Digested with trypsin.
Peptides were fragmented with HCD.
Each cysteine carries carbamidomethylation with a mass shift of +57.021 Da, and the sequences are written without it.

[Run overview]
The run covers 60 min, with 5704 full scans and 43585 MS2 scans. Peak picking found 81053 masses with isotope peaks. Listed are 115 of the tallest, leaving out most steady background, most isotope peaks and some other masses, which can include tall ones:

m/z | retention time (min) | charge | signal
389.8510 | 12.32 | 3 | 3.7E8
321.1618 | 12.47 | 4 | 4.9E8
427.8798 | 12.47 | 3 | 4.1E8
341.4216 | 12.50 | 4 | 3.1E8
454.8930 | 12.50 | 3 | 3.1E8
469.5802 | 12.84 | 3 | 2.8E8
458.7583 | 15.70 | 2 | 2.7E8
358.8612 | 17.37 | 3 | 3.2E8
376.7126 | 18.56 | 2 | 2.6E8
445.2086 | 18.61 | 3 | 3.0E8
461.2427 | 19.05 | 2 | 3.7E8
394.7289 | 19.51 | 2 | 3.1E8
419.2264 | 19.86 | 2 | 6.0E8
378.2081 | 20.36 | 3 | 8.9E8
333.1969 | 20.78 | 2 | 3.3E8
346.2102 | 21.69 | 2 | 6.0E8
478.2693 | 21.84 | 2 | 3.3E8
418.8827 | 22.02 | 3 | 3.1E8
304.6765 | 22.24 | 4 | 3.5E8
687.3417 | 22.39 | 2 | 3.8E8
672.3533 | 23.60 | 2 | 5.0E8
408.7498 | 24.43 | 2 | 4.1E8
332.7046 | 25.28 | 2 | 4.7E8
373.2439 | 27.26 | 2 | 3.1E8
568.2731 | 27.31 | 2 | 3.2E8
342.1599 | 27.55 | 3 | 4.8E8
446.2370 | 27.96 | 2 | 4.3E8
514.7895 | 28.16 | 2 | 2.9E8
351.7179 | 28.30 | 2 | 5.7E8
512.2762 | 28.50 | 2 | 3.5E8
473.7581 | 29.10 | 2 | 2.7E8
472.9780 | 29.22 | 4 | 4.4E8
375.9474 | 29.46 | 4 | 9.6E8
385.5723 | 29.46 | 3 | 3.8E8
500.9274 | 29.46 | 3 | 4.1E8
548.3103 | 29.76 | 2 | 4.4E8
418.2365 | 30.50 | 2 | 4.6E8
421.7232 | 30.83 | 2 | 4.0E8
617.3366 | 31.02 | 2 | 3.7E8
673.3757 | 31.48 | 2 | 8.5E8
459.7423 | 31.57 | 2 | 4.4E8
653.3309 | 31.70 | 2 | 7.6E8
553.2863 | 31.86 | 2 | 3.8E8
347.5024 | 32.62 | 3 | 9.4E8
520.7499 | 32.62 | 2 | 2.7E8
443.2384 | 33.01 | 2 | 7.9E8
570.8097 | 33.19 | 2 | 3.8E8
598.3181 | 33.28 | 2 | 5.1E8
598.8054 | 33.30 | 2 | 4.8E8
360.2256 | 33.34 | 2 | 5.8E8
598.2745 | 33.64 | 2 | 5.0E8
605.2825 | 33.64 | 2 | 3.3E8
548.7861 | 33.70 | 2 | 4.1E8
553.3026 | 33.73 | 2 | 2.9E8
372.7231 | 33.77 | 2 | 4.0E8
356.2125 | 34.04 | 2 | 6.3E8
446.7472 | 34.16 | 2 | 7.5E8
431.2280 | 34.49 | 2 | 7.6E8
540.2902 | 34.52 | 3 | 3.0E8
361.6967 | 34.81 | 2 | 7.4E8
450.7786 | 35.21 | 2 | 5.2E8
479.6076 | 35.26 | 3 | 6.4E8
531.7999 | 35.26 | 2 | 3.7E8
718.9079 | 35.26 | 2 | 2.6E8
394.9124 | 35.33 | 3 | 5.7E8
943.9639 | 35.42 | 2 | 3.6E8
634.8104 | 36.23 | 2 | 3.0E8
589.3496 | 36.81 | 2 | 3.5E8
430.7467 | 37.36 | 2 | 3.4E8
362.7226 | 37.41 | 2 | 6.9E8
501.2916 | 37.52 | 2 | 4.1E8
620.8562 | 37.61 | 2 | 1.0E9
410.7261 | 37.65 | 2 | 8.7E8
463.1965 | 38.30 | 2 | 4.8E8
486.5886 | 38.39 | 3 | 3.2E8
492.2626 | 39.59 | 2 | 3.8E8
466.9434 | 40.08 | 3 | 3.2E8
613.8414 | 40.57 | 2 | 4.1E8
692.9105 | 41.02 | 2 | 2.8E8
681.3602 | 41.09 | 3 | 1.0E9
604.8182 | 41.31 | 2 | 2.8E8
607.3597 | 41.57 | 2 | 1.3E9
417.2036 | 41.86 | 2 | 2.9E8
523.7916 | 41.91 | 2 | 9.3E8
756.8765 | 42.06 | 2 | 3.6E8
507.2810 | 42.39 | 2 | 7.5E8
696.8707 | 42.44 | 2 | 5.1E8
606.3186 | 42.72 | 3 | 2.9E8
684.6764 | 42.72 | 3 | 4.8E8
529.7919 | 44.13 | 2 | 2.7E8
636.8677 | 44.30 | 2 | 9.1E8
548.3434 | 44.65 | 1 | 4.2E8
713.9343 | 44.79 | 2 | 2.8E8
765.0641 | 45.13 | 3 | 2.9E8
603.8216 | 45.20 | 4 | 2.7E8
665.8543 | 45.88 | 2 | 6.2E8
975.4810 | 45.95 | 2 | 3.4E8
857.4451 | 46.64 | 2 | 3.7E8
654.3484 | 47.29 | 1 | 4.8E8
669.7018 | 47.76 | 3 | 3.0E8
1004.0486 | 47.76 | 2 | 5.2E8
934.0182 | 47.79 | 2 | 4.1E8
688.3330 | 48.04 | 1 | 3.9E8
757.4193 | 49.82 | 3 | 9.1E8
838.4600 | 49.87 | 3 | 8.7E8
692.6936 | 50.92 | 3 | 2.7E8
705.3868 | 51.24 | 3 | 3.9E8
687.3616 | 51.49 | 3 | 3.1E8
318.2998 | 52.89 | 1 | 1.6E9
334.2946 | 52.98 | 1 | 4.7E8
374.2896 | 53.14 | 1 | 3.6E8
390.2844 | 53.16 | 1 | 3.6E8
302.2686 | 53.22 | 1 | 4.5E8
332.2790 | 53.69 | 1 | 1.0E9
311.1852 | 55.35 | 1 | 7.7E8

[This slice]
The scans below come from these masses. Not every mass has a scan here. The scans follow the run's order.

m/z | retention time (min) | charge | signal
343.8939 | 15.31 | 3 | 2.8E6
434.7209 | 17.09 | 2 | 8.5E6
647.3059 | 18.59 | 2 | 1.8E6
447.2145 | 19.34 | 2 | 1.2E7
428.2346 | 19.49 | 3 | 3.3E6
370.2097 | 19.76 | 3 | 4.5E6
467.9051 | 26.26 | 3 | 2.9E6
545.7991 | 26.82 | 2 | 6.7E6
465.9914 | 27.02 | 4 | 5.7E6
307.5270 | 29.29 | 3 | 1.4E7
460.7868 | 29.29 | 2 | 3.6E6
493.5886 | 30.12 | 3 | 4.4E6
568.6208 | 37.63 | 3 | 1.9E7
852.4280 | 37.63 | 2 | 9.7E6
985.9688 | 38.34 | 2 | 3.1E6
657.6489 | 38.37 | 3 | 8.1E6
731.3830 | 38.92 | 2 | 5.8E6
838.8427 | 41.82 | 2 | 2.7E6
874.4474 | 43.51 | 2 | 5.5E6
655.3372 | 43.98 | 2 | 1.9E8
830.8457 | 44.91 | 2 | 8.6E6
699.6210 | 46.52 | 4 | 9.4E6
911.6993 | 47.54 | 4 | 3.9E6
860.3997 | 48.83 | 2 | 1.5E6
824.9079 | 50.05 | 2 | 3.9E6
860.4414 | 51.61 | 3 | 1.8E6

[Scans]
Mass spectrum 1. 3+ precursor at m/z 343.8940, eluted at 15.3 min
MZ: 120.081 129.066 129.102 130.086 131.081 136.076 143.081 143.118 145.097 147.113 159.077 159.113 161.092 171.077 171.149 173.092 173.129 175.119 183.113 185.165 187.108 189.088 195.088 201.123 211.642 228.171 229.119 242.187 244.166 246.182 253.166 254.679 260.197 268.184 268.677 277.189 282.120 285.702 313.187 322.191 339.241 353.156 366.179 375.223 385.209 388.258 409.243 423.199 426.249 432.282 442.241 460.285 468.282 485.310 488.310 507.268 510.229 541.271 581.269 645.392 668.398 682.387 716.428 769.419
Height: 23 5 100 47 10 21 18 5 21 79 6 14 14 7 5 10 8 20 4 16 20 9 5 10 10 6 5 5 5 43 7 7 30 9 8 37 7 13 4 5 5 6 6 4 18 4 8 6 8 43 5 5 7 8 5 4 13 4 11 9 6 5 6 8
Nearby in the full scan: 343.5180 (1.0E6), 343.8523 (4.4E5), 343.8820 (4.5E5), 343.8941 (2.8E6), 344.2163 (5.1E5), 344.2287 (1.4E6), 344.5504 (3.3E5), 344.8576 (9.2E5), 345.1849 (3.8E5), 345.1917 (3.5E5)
Proposed peptide: KKVEISVVK
Match confidence: firm, 99%
Assigned peaks:
147.113	y1
246.182	y2
173.129	y3(2+)
432.282	y4
129.102	b2(2+)
485.310	b4
130.086	y1-NH3
228.171	y2-H2O
339.241	b3-NH3
468.282	b4-NH3
668.398	b6-NH3

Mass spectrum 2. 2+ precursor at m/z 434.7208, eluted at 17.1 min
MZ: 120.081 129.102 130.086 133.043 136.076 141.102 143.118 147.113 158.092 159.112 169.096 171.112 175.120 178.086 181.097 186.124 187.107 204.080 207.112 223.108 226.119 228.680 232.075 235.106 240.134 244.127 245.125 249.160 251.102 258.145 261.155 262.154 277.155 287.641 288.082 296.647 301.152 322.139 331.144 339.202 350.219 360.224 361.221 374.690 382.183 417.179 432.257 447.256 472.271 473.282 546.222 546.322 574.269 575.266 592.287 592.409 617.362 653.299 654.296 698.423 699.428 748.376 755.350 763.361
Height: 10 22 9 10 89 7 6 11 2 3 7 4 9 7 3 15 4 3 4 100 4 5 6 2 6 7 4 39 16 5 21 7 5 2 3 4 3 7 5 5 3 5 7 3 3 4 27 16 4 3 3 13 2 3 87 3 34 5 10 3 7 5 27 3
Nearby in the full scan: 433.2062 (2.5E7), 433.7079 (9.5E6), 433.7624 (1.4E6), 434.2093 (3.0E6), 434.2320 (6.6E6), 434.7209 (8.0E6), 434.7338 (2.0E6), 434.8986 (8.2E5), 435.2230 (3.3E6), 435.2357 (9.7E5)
Proposed peptide: LYCAVSR
Match confidence: firm, 98%
Assigned peaks:
175.120	y1
262.154	y2
361.221	y3
432.257	y4
592.287	y5
296.647	y5(2+)
755.350	y6
277.155	b2
158.092	y1-NH3
245.125	y2-NH3
575.266	y5-NH3
287.641	y5-H2O(2+)
249.160	a2
143.118	int(AV-CO)
159.112	int(VS-CO)
169.096	int(VS-H2O)
171.112	int(AV)
187.107	int(VS)
204.080	int(CA-CO)
232.075	int(CA)
240.134	int(AVS-H2O)
258.145	int(AVS)
331.144	int(CAV)
133.043	Imm-C(cam)
136.076	Imm-Y

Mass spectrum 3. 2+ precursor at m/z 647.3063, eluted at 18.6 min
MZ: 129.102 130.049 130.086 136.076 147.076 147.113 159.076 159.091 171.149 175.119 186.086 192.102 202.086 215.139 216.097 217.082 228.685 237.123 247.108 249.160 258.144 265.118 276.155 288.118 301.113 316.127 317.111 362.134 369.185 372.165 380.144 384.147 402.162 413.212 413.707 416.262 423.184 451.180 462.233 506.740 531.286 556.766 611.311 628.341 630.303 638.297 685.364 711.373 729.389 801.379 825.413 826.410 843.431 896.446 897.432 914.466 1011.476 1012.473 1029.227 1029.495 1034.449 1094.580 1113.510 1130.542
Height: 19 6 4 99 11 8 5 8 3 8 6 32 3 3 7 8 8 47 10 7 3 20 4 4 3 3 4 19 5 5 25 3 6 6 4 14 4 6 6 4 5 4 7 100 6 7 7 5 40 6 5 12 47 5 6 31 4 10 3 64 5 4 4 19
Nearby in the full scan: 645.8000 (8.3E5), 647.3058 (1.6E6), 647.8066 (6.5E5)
Proposed peptide: YTDANTPDRLQ
Match confidence: firm, 99%
Assigned peaks:
147.076	y1
416.262	y3
531.286	y4
628.341	y5
729.389	y6
843.431	y7
914.466	y8
1029.495	y9
1130.542	y10
265.118	b2
380.144	b3
451.180	b4
1034.449	b9
130.049	y1-NH3
611.311	y5-NH3
711.373	y6-H2O
825.413	y7-H2O
826.410	y7-NH3
413.212	y7-H2O(2+)
413.707	y7-NH3(2+)
1011.476	y9-H2O
1012.473	y9-NH3
506.740	y9-NH3(2+)
1113.510	y10-NH3
556.766	y10-H2O(2+)
247.108	b2-H2O
362.134	b3-H2O
237.123	a2
423.184	a4
638.297	precursor-H2O(2+)
186.086	int(AN)
216.097	int(NT)
217.082	int(TD)
288.118	int(TDA)
301.113	int(DAN)
369.185	int(PDR)
402.162	int(TDAN)
136.076	Imm-Y

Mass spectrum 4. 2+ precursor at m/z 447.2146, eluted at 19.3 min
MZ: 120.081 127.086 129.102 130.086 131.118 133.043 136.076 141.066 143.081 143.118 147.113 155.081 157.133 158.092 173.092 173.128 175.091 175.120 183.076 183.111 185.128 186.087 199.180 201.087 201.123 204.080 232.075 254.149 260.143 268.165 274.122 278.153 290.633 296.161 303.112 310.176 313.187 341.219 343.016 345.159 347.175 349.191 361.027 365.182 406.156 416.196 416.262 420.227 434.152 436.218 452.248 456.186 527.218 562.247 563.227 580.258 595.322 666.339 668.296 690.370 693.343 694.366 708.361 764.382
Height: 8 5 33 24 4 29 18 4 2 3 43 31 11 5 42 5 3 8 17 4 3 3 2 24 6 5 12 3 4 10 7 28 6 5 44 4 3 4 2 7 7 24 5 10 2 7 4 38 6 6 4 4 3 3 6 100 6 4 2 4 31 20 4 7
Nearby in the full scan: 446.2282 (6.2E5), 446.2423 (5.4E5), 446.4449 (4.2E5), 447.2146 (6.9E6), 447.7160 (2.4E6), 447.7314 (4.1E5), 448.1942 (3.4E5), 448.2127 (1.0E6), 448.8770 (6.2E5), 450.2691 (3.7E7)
Proposed peptide: EAICAAMK
Match confidence: firm, 99%
Assigned peaks:
147.113	y1
278.153	y2
349.191	y3
420.227	y4
580.258	y5
290.633	y5(2+)
693.343	y6
347.175	y6(2+)
764.382	y7
201.087	b2
129.102	y1-H2O
130.086	y1-NH3
260.143	y2-H2O
563.227	y5-NH3
183.076	b2-H2O
296.161	b3-H2O
456.186	b4-H2O
173.092	a2
143.081	int(AA)
157.133	int(AI-CO)
185.128	int(AI)
204.080	int(CA-CO)
232.075	int(CA)
274.122	int(IC)
303.112	int(CAA)
345.159	int(AIC)
416.196	int(AICA)
434.152	int(CAAM)
133.043	Imm-C(cam)

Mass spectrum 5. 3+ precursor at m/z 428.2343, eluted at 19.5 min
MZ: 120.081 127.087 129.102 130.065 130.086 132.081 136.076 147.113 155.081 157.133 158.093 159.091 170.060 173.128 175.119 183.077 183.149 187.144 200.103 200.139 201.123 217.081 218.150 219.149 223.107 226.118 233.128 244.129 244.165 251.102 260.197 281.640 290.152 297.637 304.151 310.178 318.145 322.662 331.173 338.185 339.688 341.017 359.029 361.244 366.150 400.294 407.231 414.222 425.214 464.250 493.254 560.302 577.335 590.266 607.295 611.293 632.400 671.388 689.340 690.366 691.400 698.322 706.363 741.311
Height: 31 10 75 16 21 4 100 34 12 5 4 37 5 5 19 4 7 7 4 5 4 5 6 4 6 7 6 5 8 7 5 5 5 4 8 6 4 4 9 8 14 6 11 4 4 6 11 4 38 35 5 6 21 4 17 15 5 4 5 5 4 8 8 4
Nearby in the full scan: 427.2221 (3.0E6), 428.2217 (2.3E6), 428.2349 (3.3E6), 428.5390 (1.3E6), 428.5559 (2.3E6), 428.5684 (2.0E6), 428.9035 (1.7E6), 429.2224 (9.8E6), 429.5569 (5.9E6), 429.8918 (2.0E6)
Proposed peptide: IQHNNVIGPYK
Match confidence: firm, 99%
Assigned peaks:
147.113	y1
310.178	y2
407.231	y3
464.250	y4
577.335	y5
493.254	b4
607.295	b5
304.151	b5(2+)
706.363	b6
129.102	y1-H2O
130.086	y1-NH3
590.266	b5-NH3
689.340	b6-NH3
318.145	int(GPY)
366.150	int(HNN)
136.076	Imm-Y

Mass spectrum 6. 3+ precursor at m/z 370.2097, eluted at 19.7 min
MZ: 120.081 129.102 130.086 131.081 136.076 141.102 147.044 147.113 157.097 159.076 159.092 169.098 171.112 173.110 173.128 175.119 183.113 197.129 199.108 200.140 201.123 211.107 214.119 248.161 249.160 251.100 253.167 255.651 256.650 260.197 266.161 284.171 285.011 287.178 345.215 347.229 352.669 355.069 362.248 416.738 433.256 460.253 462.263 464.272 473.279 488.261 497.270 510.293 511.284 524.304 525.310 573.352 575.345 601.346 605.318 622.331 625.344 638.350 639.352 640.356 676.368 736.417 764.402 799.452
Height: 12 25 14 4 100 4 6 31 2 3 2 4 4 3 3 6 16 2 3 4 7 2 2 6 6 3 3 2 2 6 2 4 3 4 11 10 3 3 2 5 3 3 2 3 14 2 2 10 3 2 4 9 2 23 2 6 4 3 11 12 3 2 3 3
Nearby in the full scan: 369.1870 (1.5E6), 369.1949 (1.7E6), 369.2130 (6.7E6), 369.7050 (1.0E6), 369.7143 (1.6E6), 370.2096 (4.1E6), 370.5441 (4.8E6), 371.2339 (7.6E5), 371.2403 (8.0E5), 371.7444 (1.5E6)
Proposed peptide: YLRPAYPTK
Match confidence: firm, 99%
Assigned peaks:
147.113	y1
248.161	y2
345.215	y3
173.110	y3(2+)
676.368	y6
416.738	y7(2+)
473.279	y8(2+)
433.256	b3
601.346	b5
764.402	b6
129.102	y1-H2O
130.086	y1-NH3
464.272	y8-H2O(2+)
256.650	b4-H2O(2+)
249.160	a2
573.352	a5
736.417	a6
141.102	int(PA-CO)
169.098	int(PA)
171.112	int(PT-CO)
199.108	int(PT)
488.261	int(RPAY)
136.076	Imm-Y

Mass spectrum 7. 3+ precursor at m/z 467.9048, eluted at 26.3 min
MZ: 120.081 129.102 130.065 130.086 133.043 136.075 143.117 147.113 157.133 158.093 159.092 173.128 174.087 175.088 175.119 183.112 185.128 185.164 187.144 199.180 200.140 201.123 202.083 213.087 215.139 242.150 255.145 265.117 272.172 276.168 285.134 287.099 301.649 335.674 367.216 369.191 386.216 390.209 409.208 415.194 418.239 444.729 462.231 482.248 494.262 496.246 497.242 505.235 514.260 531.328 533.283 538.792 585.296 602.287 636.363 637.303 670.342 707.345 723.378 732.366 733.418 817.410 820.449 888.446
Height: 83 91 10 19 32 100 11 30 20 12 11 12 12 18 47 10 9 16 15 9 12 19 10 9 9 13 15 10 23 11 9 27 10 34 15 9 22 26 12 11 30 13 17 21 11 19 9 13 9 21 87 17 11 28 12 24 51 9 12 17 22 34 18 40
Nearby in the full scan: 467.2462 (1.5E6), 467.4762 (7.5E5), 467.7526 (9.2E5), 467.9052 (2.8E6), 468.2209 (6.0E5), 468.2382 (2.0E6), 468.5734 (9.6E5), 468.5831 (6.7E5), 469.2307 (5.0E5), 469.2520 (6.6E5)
Proposed peptide: KGNDVAFHFNPR
Match confidence: firm, 99%
Assigned peaks:
175.119	y1
272.172	y2
386.216	y3
533.283	y4
670.342	y5
335.674	y5(2+)
817.410	y6
409.208	y6(2+)
888.446	y7
444.729	y7(2+)
494.262	y8(2+)
637.303	y11(2+)
415.194	b4
514.260	b5
585.296	b6
732.366	b7
158.093	y1-NH3
255.145	y2-NH3
369.191	y3-NH3
496.246	b5-H2O
462.231	precursor-NH3(3+)
285.134	int(FH)
287.099	int(GND)
120.081	Imm-F

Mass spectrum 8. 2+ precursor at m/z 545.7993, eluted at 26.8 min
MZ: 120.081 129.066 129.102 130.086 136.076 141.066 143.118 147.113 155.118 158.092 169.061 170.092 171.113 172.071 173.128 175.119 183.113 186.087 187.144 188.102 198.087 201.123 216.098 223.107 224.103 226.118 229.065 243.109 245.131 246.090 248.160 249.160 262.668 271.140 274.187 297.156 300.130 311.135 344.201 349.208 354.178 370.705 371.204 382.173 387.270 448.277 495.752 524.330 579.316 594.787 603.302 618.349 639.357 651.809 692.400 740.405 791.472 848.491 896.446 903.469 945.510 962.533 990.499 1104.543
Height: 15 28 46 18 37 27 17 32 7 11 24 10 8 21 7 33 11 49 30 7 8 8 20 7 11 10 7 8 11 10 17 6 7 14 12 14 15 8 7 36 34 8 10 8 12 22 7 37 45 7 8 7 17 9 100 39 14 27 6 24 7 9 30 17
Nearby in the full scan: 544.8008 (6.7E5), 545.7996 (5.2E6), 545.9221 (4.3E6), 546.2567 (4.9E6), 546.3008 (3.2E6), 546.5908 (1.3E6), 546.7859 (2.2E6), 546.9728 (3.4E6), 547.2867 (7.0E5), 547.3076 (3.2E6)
Proposed peptide: GANGVIMVTTK
Match confidence: firm, 99%
Assigned peaks:
147.113	y1
248.160	y2
349.208	y3
448.277	y4
579.316	y5
692.400	y6
791.472	y7
848.491	y8
962.533	y9
129.066	b2
243.109	b3
300.130	b4
129.102	y1-H2O
130.086	y1-NH3
945.510	y9-NH3
382.173	b5-NH3
271.140	int(NGV)
344.201	int(VIM)

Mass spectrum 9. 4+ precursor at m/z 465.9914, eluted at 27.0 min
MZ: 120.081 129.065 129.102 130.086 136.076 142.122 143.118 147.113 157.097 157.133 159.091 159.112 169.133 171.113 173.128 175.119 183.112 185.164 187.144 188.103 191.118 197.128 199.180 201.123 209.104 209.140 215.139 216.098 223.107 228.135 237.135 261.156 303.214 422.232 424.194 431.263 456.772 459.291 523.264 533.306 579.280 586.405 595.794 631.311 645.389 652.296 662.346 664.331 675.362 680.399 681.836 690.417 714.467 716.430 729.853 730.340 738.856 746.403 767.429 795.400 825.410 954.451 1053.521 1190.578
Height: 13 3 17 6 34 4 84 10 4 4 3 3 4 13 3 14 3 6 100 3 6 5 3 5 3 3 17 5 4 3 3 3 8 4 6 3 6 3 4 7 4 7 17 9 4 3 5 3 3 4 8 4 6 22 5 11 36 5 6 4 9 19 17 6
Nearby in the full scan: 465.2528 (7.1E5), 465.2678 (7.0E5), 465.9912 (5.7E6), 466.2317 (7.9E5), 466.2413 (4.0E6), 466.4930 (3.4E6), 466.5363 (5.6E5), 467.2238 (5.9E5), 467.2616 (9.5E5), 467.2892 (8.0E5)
Proposed peptide: GITINSAHIEYETEKR
Match confidence: firm, 99%
Assigned peaks:
175.119	y1
303.214	y2
533.306	y4
662.346	y5
825.410	y6
954.451	y7
681.836	y11(2+)
738.856	y12(2+)
795.400	y13(2+)
171.113	b2
729.853	y12-H2O(2+)
730.340	y12-NH3(2+)
143.118	a2
136.076	Imm-Y

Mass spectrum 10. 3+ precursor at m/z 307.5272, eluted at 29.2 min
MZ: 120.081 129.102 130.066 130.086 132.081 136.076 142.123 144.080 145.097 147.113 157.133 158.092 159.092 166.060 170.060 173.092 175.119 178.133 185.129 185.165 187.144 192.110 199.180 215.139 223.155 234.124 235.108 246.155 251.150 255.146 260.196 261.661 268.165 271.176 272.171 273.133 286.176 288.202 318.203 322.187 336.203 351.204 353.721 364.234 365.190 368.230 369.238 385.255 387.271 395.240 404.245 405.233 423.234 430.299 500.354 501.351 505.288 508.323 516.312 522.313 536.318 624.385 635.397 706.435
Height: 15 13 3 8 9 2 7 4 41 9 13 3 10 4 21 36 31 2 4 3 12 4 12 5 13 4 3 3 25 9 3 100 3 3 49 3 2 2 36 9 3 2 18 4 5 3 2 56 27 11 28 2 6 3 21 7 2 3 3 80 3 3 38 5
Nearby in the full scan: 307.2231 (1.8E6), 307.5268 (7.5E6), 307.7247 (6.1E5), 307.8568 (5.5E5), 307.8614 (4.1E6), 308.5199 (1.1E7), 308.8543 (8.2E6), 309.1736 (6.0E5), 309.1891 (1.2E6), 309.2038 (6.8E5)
Proposed peptide: ITALHLPR
Match confidence: firm, 99%
Assigned peaks:
175.119	y1
272.171	y2
385.255	y3
522.313	y4
261.661	y4(2+)
635.397	y5
318.203	y5(2+)
706.435	y6
353.721	y6(2+)
404.245	y7(2+)
215.139	b2
286.176	b3
536.318	b5
158.092	y1-NH3
255.146	y2-NH3
368.230	y3-NH3
505.288	y4-NH3
395.240	y7-H2O(2+)
268.165	b3-H2O
187.144	a2
508.323	a5
145.097	int(TA-CO)
157.133	int(AL-CO)
173.092	int(TA)
185.129	int(AL)
223.155	int(LH-CO)
251.150	int(LH)
322.187	int(ALH)
364.234	int(LHL)
423.234	int(TALH)

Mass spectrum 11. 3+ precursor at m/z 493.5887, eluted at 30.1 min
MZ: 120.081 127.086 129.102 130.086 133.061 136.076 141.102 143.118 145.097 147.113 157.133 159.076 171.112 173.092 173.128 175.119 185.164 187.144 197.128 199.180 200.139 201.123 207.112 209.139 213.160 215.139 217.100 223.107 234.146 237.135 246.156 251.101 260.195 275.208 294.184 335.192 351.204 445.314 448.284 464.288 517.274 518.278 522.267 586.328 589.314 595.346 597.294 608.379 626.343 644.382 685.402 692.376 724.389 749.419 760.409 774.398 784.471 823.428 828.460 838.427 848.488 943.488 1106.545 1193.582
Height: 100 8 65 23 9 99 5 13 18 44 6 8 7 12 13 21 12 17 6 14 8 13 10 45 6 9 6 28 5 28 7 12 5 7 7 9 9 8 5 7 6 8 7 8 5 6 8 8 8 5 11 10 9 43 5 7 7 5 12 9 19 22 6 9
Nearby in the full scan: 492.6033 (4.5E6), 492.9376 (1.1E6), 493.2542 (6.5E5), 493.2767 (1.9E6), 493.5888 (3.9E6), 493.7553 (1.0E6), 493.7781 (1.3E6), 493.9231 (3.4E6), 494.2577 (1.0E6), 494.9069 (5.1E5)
Proposed peptide: ATISYDGYYGIKK
Match confidence: firm, 99%
Assigned peaks:
147.113	y1
275.208	y2
445.314	y4
608.379	y5
828.460	y7
943.488	y8
1106.545	y9
1193.582	y10
597.294	y10(2+)
173.092	b2
129.102	y1-H2O
130.086	y1-NH3
145.097	a2
136.076	Imm-Y

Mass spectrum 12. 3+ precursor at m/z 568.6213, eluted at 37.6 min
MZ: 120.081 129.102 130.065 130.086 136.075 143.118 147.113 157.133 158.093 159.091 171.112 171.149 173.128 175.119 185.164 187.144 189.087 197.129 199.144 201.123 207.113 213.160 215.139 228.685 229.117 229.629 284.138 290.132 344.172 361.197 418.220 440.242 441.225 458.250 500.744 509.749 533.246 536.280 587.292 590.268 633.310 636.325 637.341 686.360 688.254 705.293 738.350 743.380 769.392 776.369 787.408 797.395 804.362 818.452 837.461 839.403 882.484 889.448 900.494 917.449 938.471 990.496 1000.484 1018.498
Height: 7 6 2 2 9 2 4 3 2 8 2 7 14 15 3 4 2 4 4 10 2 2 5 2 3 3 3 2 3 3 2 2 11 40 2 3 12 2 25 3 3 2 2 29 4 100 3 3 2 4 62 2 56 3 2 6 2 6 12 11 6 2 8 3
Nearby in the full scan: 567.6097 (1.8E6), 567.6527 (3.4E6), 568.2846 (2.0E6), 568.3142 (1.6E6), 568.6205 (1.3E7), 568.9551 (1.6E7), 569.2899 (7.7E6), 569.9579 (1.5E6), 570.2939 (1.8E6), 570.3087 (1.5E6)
Proposed peptide: RFNDGDVITVEPWR
Match confidence: firm, 99%
Assigned peaks:
175.119	y1
361.197	y2
458.250	y3
229.629	y3(2+)
587.292	y4
686.360	y5
787.408	y6
900.494	y7
418.220	b3
533.246	b4
590.268	b5
705.293	b6
804.362	b7
917.449	b8
1018.498	b9
509.749	b9(2+)
158.093	y1-NH3
344.172	y2-NH3
440.242	y3-H2O
441.225	y3-NH3
769.392	y6-H2O
882.484	y7-H2O
1000.484	b9-H2O
500.744	b9-H2O(2+)
776.369	a7
889.448	a8
990.496	a9
173.128	int(TV-CO)
185.164	int(VI-CO)
187.144	int(IT-CO)
197.129	int(IT-H2O)
201.123	int(TV)
213.160	int(VI)
215.139	int(IT)
229.117	int(VE)
284.138	int(PW)
120.081	Imm-F
159.091	Imm-W

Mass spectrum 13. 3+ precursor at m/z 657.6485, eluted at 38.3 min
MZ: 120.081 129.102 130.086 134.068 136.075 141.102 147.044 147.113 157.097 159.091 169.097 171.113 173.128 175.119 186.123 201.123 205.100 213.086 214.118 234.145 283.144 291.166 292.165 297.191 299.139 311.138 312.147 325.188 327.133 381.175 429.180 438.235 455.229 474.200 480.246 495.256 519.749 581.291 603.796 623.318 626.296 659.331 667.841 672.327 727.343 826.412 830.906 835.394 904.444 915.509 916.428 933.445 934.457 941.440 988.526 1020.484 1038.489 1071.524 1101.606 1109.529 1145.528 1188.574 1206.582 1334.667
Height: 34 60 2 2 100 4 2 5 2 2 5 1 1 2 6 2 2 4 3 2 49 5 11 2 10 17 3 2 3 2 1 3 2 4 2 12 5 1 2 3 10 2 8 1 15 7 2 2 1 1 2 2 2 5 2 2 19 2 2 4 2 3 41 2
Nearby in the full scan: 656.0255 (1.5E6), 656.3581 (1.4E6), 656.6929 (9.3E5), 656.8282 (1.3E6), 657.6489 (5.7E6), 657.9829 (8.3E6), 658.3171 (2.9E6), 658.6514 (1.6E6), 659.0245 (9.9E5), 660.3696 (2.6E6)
Proposed peptide: YFYYKPAPDVTMGFGSK
Match confidence: firm, 99%
Assigned peaks:
147.113	y1
234.145	y2
291.166	y3
438.235	y4
495.256	y5
626.296	y6
727.343	y7
826.412	y8
941.440	y9
1038.489	y10
519.749	y10(2+)
1109.529	y11
1206.582	y12
603.796	y12(2+)
1334.667	y13
667.841	y13(2+)
830.906	y15(2+)
904.444	y16(2+)
311.138	b2
474.200	b3
933.445	b7
1145.528	b9
129.102	y1-H2O
130.086	y1-NH3
1020.484	y10-H2O
1188.574	y12-H2O
659.331	y13-NH3(2+)
916.428	b7-NH3
283.144	a2
141.102	int(PA-CO)
169.097	int(PA)
173.128	int(VT-CO)
201.123	int(VT)
213.086	int(PD)
292.165	int(YK)
297.191	int(KPA)
299.139	int(YY-CO)
327.133	int(YY)
381.175	int(PAPD)
455.229	int(YYK)
480.246	int(PAPDV)
581.291	int(PAPDVT)
120.081	Imm-F
136.075	Imm-Y
934.457	b7 iso1

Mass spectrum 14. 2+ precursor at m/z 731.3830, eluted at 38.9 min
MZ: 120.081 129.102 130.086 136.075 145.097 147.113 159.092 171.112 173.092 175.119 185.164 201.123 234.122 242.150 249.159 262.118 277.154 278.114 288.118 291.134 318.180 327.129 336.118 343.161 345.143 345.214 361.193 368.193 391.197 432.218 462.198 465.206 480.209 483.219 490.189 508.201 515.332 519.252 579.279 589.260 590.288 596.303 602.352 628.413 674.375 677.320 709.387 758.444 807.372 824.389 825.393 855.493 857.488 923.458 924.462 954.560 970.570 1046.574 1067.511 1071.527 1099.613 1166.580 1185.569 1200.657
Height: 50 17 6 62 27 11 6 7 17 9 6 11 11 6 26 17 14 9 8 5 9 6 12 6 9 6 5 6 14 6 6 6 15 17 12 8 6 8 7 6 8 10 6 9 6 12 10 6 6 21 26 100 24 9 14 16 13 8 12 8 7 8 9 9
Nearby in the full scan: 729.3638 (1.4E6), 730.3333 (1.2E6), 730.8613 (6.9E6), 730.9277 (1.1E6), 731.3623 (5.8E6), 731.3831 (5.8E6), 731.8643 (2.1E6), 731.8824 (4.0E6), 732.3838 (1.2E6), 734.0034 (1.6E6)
Proposed peptide: TADGYVPGVNDIIK
Match confidence: tentative, 50%
Runners-up: TADGYVPGVNDILK (tentative, 50%)
Assigned peaks for the first candidate:
147.113	y1
602.352	y5
758.444	y7
855.493	y8
954.560	y9
173.092	b2
288.118	b3
345.143	b4
508.201	b5
129.102	y1-H2O
130.086	y1-NH3
1099.613	y10-H2O
327.129	b4-H2O
490.189	b5-H2O
589.260	b6-H2O
145.097	a2
480.209	a5
336.118	int(DGY)
343.161	int(NDI)
368.193	int(PGVN)
483.219	int(PGVND)
596.303	int(PGVNDI)
136.075	Imm-Y

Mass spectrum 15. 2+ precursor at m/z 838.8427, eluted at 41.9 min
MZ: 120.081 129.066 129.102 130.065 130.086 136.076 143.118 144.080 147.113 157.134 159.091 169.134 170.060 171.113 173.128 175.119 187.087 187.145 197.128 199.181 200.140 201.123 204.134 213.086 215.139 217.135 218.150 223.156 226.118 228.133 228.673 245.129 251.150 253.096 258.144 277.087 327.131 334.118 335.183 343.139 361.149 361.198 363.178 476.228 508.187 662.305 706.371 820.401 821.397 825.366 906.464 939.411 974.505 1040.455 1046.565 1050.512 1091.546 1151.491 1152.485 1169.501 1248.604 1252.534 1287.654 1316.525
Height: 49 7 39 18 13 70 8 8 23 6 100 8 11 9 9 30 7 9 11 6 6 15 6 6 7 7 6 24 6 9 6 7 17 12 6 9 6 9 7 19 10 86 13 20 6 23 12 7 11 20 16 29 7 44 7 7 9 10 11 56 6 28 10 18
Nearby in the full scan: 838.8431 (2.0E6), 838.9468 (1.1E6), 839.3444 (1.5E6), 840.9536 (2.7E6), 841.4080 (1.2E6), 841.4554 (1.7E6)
Proposed peptide: SSWM[Oxidation]ETNYWDWR
Match confidence: firm, 99%
Assigned peaks:
175.119	y1
361.198	y2
476.228	y3
662.305	y4
825.366	y5
939.411	y6
1040.455	y7
1169.501	y8
1316.525	y9
361.149	b3
508.187	b4
1151.491	y8-H2O
1152.485	y8-NH3
1252.534	y9-CH4SO
343.139	b3-H2O
277.087	int(M[Oxidation]E)
136.076	Imm-Y
159.091	Imm-W

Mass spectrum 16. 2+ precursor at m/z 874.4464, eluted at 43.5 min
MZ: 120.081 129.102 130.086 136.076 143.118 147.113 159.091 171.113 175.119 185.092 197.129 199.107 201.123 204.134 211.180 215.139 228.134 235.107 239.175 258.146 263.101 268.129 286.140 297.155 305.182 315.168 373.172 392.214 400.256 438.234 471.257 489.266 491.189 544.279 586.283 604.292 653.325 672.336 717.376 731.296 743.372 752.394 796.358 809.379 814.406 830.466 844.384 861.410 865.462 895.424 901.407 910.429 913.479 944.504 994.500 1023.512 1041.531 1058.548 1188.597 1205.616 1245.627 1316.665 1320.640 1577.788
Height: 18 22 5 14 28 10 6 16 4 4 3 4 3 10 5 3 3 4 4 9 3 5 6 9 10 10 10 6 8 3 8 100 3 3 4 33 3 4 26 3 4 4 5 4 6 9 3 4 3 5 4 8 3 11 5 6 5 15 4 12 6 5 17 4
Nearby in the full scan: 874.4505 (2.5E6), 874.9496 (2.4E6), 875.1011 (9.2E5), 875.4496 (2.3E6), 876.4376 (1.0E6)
Proposed peptide: GISGLDFNNIIDPSTGK
Match confidence: firm, 99%
Assigned peaks:
147.113	y1
204.134	y2
305.182	y3
392.214	y4
489.266	y5
604.292	y6
717.376	y7
830.466	y8
944.504	y9
1058.548	y10
1205.616	y11
1320.640	y12
1577.788	y15
171.113	b2
258.146	b3
315.168	b4
129.102	y1-H2O
130.086	y1-NH3
471.257	y5-H2O
586.283	y6-H2O
1188.597	y11-NH3
297.155	b4-H2O
672.336	b7-H2O
901.407	b9-NH3
143.118	a2
185.092	int(PS)
201.123	int(IS)
228.134	int(NI)
235.107	int(DF-CO)
263.101	int(DF)
286.140	int(GLD)
373.172	int(SGLD)
491.189	int(DFNN)
120.081	Imm-F

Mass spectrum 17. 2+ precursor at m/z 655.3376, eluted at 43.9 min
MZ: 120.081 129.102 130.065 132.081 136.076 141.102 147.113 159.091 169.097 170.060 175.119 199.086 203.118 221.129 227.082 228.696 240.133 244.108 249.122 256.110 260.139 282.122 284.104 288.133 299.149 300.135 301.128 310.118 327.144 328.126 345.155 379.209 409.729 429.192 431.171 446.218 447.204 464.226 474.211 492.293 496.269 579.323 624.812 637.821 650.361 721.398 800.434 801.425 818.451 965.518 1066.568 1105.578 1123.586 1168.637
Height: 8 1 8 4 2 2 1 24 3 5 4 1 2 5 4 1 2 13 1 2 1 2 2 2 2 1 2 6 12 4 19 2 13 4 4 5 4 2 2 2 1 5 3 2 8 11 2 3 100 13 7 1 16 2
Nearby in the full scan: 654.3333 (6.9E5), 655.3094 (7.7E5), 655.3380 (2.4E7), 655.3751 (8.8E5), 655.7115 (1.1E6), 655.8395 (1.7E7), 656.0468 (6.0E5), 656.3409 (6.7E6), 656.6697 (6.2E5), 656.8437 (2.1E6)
Proposed peptide: WGTFPAASLGFR
Match confidence: firm, 99%
Assigned peaks:
175.119	y1
379.209	y3
492.293	y4
579.323	y5
650.361	y6
721.398	y7
818.451	y8
409.729	y8(2+)
965.518	y9
1066.568	y10
1123.586	y11
244.108	b2
345.155	b3
800.434	y8-H2O
801.425	y8-NH3
1105.578	y11-H2O
327.144	b3-H2O
474.211	b4-H2O
141.102	int(PA-CO)
169.097	int(PA)
221.129	int(TF-CO)
240.133	int(PAA)
249.122	int(TF)
120.081	Imm-F
159.091	Imm-W

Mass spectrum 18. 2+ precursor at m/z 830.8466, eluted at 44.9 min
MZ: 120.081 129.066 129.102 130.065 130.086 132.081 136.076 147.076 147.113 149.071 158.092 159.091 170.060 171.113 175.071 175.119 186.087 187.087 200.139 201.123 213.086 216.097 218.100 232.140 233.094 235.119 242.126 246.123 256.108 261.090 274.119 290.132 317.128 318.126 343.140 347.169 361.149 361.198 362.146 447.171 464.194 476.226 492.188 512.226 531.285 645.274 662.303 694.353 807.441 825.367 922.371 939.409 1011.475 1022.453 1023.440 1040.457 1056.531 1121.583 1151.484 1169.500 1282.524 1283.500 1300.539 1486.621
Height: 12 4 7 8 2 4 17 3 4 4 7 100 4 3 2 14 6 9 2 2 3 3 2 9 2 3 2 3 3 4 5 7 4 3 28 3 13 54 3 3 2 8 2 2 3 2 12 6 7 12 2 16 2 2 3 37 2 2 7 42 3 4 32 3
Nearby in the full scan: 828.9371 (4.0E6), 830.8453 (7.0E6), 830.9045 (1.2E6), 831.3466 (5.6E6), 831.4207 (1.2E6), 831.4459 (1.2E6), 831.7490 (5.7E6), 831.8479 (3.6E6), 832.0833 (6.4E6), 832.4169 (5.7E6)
Relative to scan 15, the neutral mass is about 15.99 Da lighter. The peaks in common include that scan's y1, y2, y3, y4, y5, y6, y7 and y8. Moved by the same mass: scan 15's b4 to 492.188, y9 to 1300.539.
Proposed peptide: SSWMETNYWDWR
Match confidence: firm, 99%
Assigned peaks:
175.119	y1
361.198	y2
476.226	y3
662.303	y4
825.367	y5
939.409	y6
1040.457	y7
1169.500	y8
1300.539	y9
1486.621	y10
175.071	b2
361.149	b3
492.188	b4
158.092	y1-NH3
645.274	y4-NH3
1022.453	y7-H2O
1151.484	y8-H2O
1282.524	y9-H2O
343.140	b3-H2O
147.076	a2
464.194	a4
216.097	int(TN)
233.094	int(ME-CO)
246.123	int(SW-CO)
256.108	int(SW-H2O)
261.090	int(ME)
274.119	int(SW)
290.132	int(WM-CO)
318.126	int(WM)
447.171	int(WME)
136.076	Imm-Y
159.091	Imm-W

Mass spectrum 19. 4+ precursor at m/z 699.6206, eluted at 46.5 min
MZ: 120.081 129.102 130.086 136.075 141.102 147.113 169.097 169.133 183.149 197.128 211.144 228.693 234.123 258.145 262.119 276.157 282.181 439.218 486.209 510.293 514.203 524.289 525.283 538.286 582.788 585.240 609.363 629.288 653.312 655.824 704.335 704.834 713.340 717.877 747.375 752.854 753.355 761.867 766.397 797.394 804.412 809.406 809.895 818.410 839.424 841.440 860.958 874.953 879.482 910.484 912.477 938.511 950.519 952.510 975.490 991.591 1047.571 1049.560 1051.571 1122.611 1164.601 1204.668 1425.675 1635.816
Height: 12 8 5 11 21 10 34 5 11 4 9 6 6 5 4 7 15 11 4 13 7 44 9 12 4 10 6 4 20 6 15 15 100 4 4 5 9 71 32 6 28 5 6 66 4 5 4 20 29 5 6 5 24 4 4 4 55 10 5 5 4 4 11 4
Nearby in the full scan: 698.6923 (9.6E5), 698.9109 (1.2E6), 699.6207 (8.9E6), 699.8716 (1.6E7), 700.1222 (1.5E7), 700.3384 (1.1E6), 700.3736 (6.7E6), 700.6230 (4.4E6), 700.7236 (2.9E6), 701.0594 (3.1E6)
Proposed peptide: NFDHALVLREDDPLLPAILDVYEK
Match confidence: firm, 99%
Assigned peaks:
147.113	y1
276.157	y2
439.218	y3
538.286	y4
653.312	y5
766.397	y6
879.482	y7
950.519	y8
1047.571	y9
524.289	y9(2+)
262.119	b2
514.203	b4
585.240	b5
797.394	b7
910.484	b8
655.824	b11(2+)
1425.675	b12
713.340	b12(2+)
761.867	b13(2+)
1635.816	b14
818.410	b14(2+)
874.953	b15(2+)
129.102	y1-H2O
130.086	y1-NH3
258.145	y2-H2O
525.283	b9-NH3(2+)
704.335	b12-H2O(2+)
704.834	b12-NH3(2+)
753.355	b13-NH3(2+)
809.406	b14-H2O(2+)
809.895	b14-NH3(2+)
234.123	a2
486.209	a4
141.102	int(PA-CO)
169.097	int(PA)
183.149	int(PL-CO)
211.144	int(PL)
282.181	int(LPA)
510.293	int(PAILD)
609.363	int(PAILDV)
120.081	Imm-F
136.075	Imm-Y

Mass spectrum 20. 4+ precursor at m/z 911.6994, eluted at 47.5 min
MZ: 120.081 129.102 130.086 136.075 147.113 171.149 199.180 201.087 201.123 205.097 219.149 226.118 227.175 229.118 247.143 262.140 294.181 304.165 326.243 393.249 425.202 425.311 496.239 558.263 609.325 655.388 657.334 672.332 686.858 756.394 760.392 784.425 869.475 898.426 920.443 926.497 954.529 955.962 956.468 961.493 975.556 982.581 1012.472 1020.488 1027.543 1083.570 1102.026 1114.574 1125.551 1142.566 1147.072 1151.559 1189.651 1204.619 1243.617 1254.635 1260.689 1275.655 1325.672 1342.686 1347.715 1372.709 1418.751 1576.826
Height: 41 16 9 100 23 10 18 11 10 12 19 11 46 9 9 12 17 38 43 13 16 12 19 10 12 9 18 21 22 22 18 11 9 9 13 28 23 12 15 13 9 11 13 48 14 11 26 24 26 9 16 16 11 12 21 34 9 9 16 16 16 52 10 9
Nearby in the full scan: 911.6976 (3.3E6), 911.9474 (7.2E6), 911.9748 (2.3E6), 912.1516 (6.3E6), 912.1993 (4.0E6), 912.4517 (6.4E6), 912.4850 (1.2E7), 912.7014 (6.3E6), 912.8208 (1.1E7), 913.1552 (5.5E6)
Proposed peptide: VTAERDPENLKWDEVGAEYVVESTGLFLAYDK
Match confidence: firm, 99%
Assigned peaks:
147.113	y1
262.140	y2
425.202	y3
496.239	y4
609.325	y5
756.394	y6
869.475	y7
926.497	y8
1027.543	y9
1114.574	y10
1243.617	y11
1342.686	y12
201.123	b2
672.332	b6
898.426	b8
1012.472	b9
1125.551	b10
920.443	b16(2+)
955.962	b17(2+)
1020.488	b18(2+)
1102.026	b19(2+)
1151.559	b20(2+)
129.102	y1-H2O
130.086	y1-NH3
1325.672	y12-NH3
201.087	int(AE)
229.118	int(EV)
120.081	Imm-F
136.075	Imm-Y
956.468	b17(2+) iso1

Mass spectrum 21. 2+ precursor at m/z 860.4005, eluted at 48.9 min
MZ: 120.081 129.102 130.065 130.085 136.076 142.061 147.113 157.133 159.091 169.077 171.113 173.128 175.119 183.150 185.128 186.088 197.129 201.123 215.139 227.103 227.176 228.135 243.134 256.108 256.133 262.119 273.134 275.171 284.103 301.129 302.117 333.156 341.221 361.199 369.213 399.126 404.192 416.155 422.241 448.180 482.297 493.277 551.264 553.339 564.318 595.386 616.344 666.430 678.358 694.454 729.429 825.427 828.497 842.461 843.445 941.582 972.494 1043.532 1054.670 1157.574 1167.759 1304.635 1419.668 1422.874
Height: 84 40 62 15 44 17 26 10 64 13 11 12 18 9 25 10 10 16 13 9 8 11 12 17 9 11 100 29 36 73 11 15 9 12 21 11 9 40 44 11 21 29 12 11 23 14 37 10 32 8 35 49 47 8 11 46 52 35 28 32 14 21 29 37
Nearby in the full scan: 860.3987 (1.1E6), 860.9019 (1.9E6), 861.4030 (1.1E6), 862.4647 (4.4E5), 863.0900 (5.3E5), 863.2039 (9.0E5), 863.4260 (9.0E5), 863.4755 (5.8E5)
Proposed peptide: NWDFNAFFNAAFGAK
Match confidence: firm, 99%
Assigned peaks:
147.113	y1
275.171	y3
422.241	y4
493.277	y5
564.318	y6
678.358	y7
825.427	y8
972.494	y9
1043.532	y10
1157.574	y11
1304.635	y12
1419.668	y13
301.129	b2
416.155	b3
129.102	y1-H2O
130.085	y1-NH3
201.123	y2-NH3
284.103	b2-NH3
399.126	b3-NH3
273.134	a2
186.088	int(NA)
262.119	int(FN)
333.156	int(FNA)
404.192	int(FNAA)
448.180	int(DFNA)
120.081	Imm-F
159.091	Imm-W

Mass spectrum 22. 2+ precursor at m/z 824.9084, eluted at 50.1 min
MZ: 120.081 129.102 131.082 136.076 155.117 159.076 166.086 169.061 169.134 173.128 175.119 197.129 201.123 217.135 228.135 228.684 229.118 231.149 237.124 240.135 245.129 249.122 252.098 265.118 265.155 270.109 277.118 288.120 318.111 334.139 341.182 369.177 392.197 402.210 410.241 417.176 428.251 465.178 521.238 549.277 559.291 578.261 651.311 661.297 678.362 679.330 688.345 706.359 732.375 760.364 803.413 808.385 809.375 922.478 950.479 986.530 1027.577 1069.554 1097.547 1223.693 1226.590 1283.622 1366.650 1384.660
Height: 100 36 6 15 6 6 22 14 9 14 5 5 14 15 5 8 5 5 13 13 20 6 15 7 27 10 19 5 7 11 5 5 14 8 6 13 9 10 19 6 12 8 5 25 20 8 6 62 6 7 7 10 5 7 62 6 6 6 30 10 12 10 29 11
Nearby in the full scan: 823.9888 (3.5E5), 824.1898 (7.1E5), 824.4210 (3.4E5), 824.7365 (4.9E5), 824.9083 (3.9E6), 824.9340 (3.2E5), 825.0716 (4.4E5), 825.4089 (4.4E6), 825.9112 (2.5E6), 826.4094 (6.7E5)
Proposed peptide: KIADMFPFFEGTVF
Match confidence: firm, 99%
Assigned peaks:
166.086	y1
265.155	y2
428.251	b4
559.291	b5
706.359	b6
803.413	b7
402.210	b7(2+)
950.479	b8
1097.547	b9
549.277	b9(2+)
1226.590	b10
1283.622	b11
1384.660	b12
410.241	b4-H2O
688.345	b6-H2O
1366.650	b12-H2O
678.362	a6
1069.554	a9
131.082	int(GT-CO)
159.076	int(GT)
173.128	int(TV-CO)
201.123	int(TV)
217.135	int(FP-CO)
245.129	int(FP)
249.122	int(FE-CO)
270.109	int(EGT-H2O)
277.118	int(FE)
288.120	int(EGT)
318.111	int(ADM)
334.139	int(FEG)
392.197	int(FPF)
465.178	int(ADMF)
521.238	int(PFFE)
578.261	int(PFFEG)
120.081	Imm-F

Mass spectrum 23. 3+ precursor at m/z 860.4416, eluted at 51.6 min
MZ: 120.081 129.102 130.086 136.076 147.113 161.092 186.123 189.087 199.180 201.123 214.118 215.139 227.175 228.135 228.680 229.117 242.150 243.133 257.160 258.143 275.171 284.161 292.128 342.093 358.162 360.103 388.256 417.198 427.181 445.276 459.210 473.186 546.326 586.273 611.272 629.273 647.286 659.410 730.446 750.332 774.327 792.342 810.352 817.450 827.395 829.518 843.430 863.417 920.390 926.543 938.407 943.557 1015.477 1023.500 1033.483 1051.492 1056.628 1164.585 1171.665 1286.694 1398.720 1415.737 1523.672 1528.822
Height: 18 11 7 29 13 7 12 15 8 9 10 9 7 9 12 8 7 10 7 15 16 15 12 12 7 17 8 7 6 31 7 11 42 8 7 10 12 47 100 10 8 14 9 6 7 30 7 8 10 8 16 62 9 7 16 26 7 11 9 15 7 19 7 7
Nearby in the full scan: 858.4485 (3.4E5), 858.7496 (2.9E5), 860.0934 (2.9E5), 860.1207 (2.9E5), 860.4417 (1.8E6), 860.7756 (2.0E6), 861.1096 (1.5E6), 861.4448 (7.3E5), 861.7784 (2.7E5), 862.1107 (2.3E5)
Proposed peptide: STLDETYQLIEDDINVALTGLQK
Match confidence: firm, 99%
Assigned peaks:
147.113	y1
275.171	y2
388.256	y3
445.276	y4
546.326	y5
659.410	y6
730.446	y7
829.518	y8
943.557	y9
1171.665	y11
1286.694	y12
1415.737	y13
1528.822	y14
189.087	b2
417.198	b4
647.286	b6
810.352	b7
938.407	b8
1051.492	b9
1164.585	b10
1523.672	b13
129.102	y1-H2O
130.086	y1-NH3
257.160	y2-H2O
258.143	y2-NH3
1398.720	y13-NH3
284.161	b3-H2O
629.273	b6-H2O
792.342	b7-H2O
920.390	b8-H2O
1033.483	b9-H2O
161.092	a2
1023.500	a9
186.123	int(NV-CO)
199.180	int(LI-CO)
201.123	int(LD-CO)
214.118	int(NV)
215.139	int(TL)
227.175	int(LI)
228.135	int(IN)
229.117	int(LD)
242.150	int(QL)
243.133	int(IE)
292.128	int(YQ)
342.093	int(EDD-H2O)
358.162	int(LDE)
360.103	int(EDD)
459.210	int(TLDE)
473.186	int(IEDD)
136.076	Imm-Y

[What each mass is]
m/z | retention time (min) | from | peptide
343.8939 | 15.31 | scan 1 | KKVEISVVK
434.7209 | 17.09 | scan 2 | LYCAVSR
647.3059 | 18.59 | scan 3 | YTDANTPDRLQ
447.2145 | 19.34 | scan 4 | EAICAAMK
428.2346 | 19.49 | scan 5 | IQHNNVIGPYK
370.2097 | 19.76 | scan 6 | YLRPAYPTK
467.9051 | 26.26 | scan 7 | KGNDVAFHFNPR
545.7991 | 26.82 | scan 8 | GANGVIMVTTK
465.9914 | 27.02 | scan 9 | GITINSAHIEYETEKR
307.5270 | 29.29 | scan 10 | ITALHLPR
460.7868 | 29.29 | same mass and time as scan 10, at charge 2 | ITALHLPR
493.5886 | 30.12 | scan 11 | ATISYDGYYGIKK
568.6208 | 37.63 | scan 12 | RFNDGDVITVEPWR
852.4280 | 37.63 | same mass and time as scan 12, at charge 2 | RFNDGDVITVEPWR
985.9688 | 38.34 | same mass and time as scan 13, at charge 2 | YFYYKPAPDVTMGFGSK
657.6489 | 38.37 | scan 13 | YFYYKPAPDVTMGFGSK
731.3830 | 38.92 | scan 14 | TADGYVPGVNDIIK (I or L uncertain)
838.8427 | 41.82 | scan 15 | SSWM[Oxidation]ETNYWDWR
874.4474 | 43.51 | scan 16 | GISGLDFNNIIDPSTGK
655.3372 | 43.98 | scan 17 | WGTFPAASLGFR
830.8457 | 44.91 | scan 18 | SSWMETNYWDWR
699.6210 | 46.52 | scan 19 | NFDHALVLREDDPLLPAILDVYEK
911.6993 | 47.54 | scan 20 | VTAERDPENLKWDEVGAEYVVESTGLFLAYDK
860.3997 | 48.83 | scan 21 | NWDFNAFFNAAFGAK
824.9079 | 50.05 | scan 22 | KIADMFPFFEGTVF
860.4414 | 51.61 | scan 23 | STLDETYQLIEDDINVALTGLQK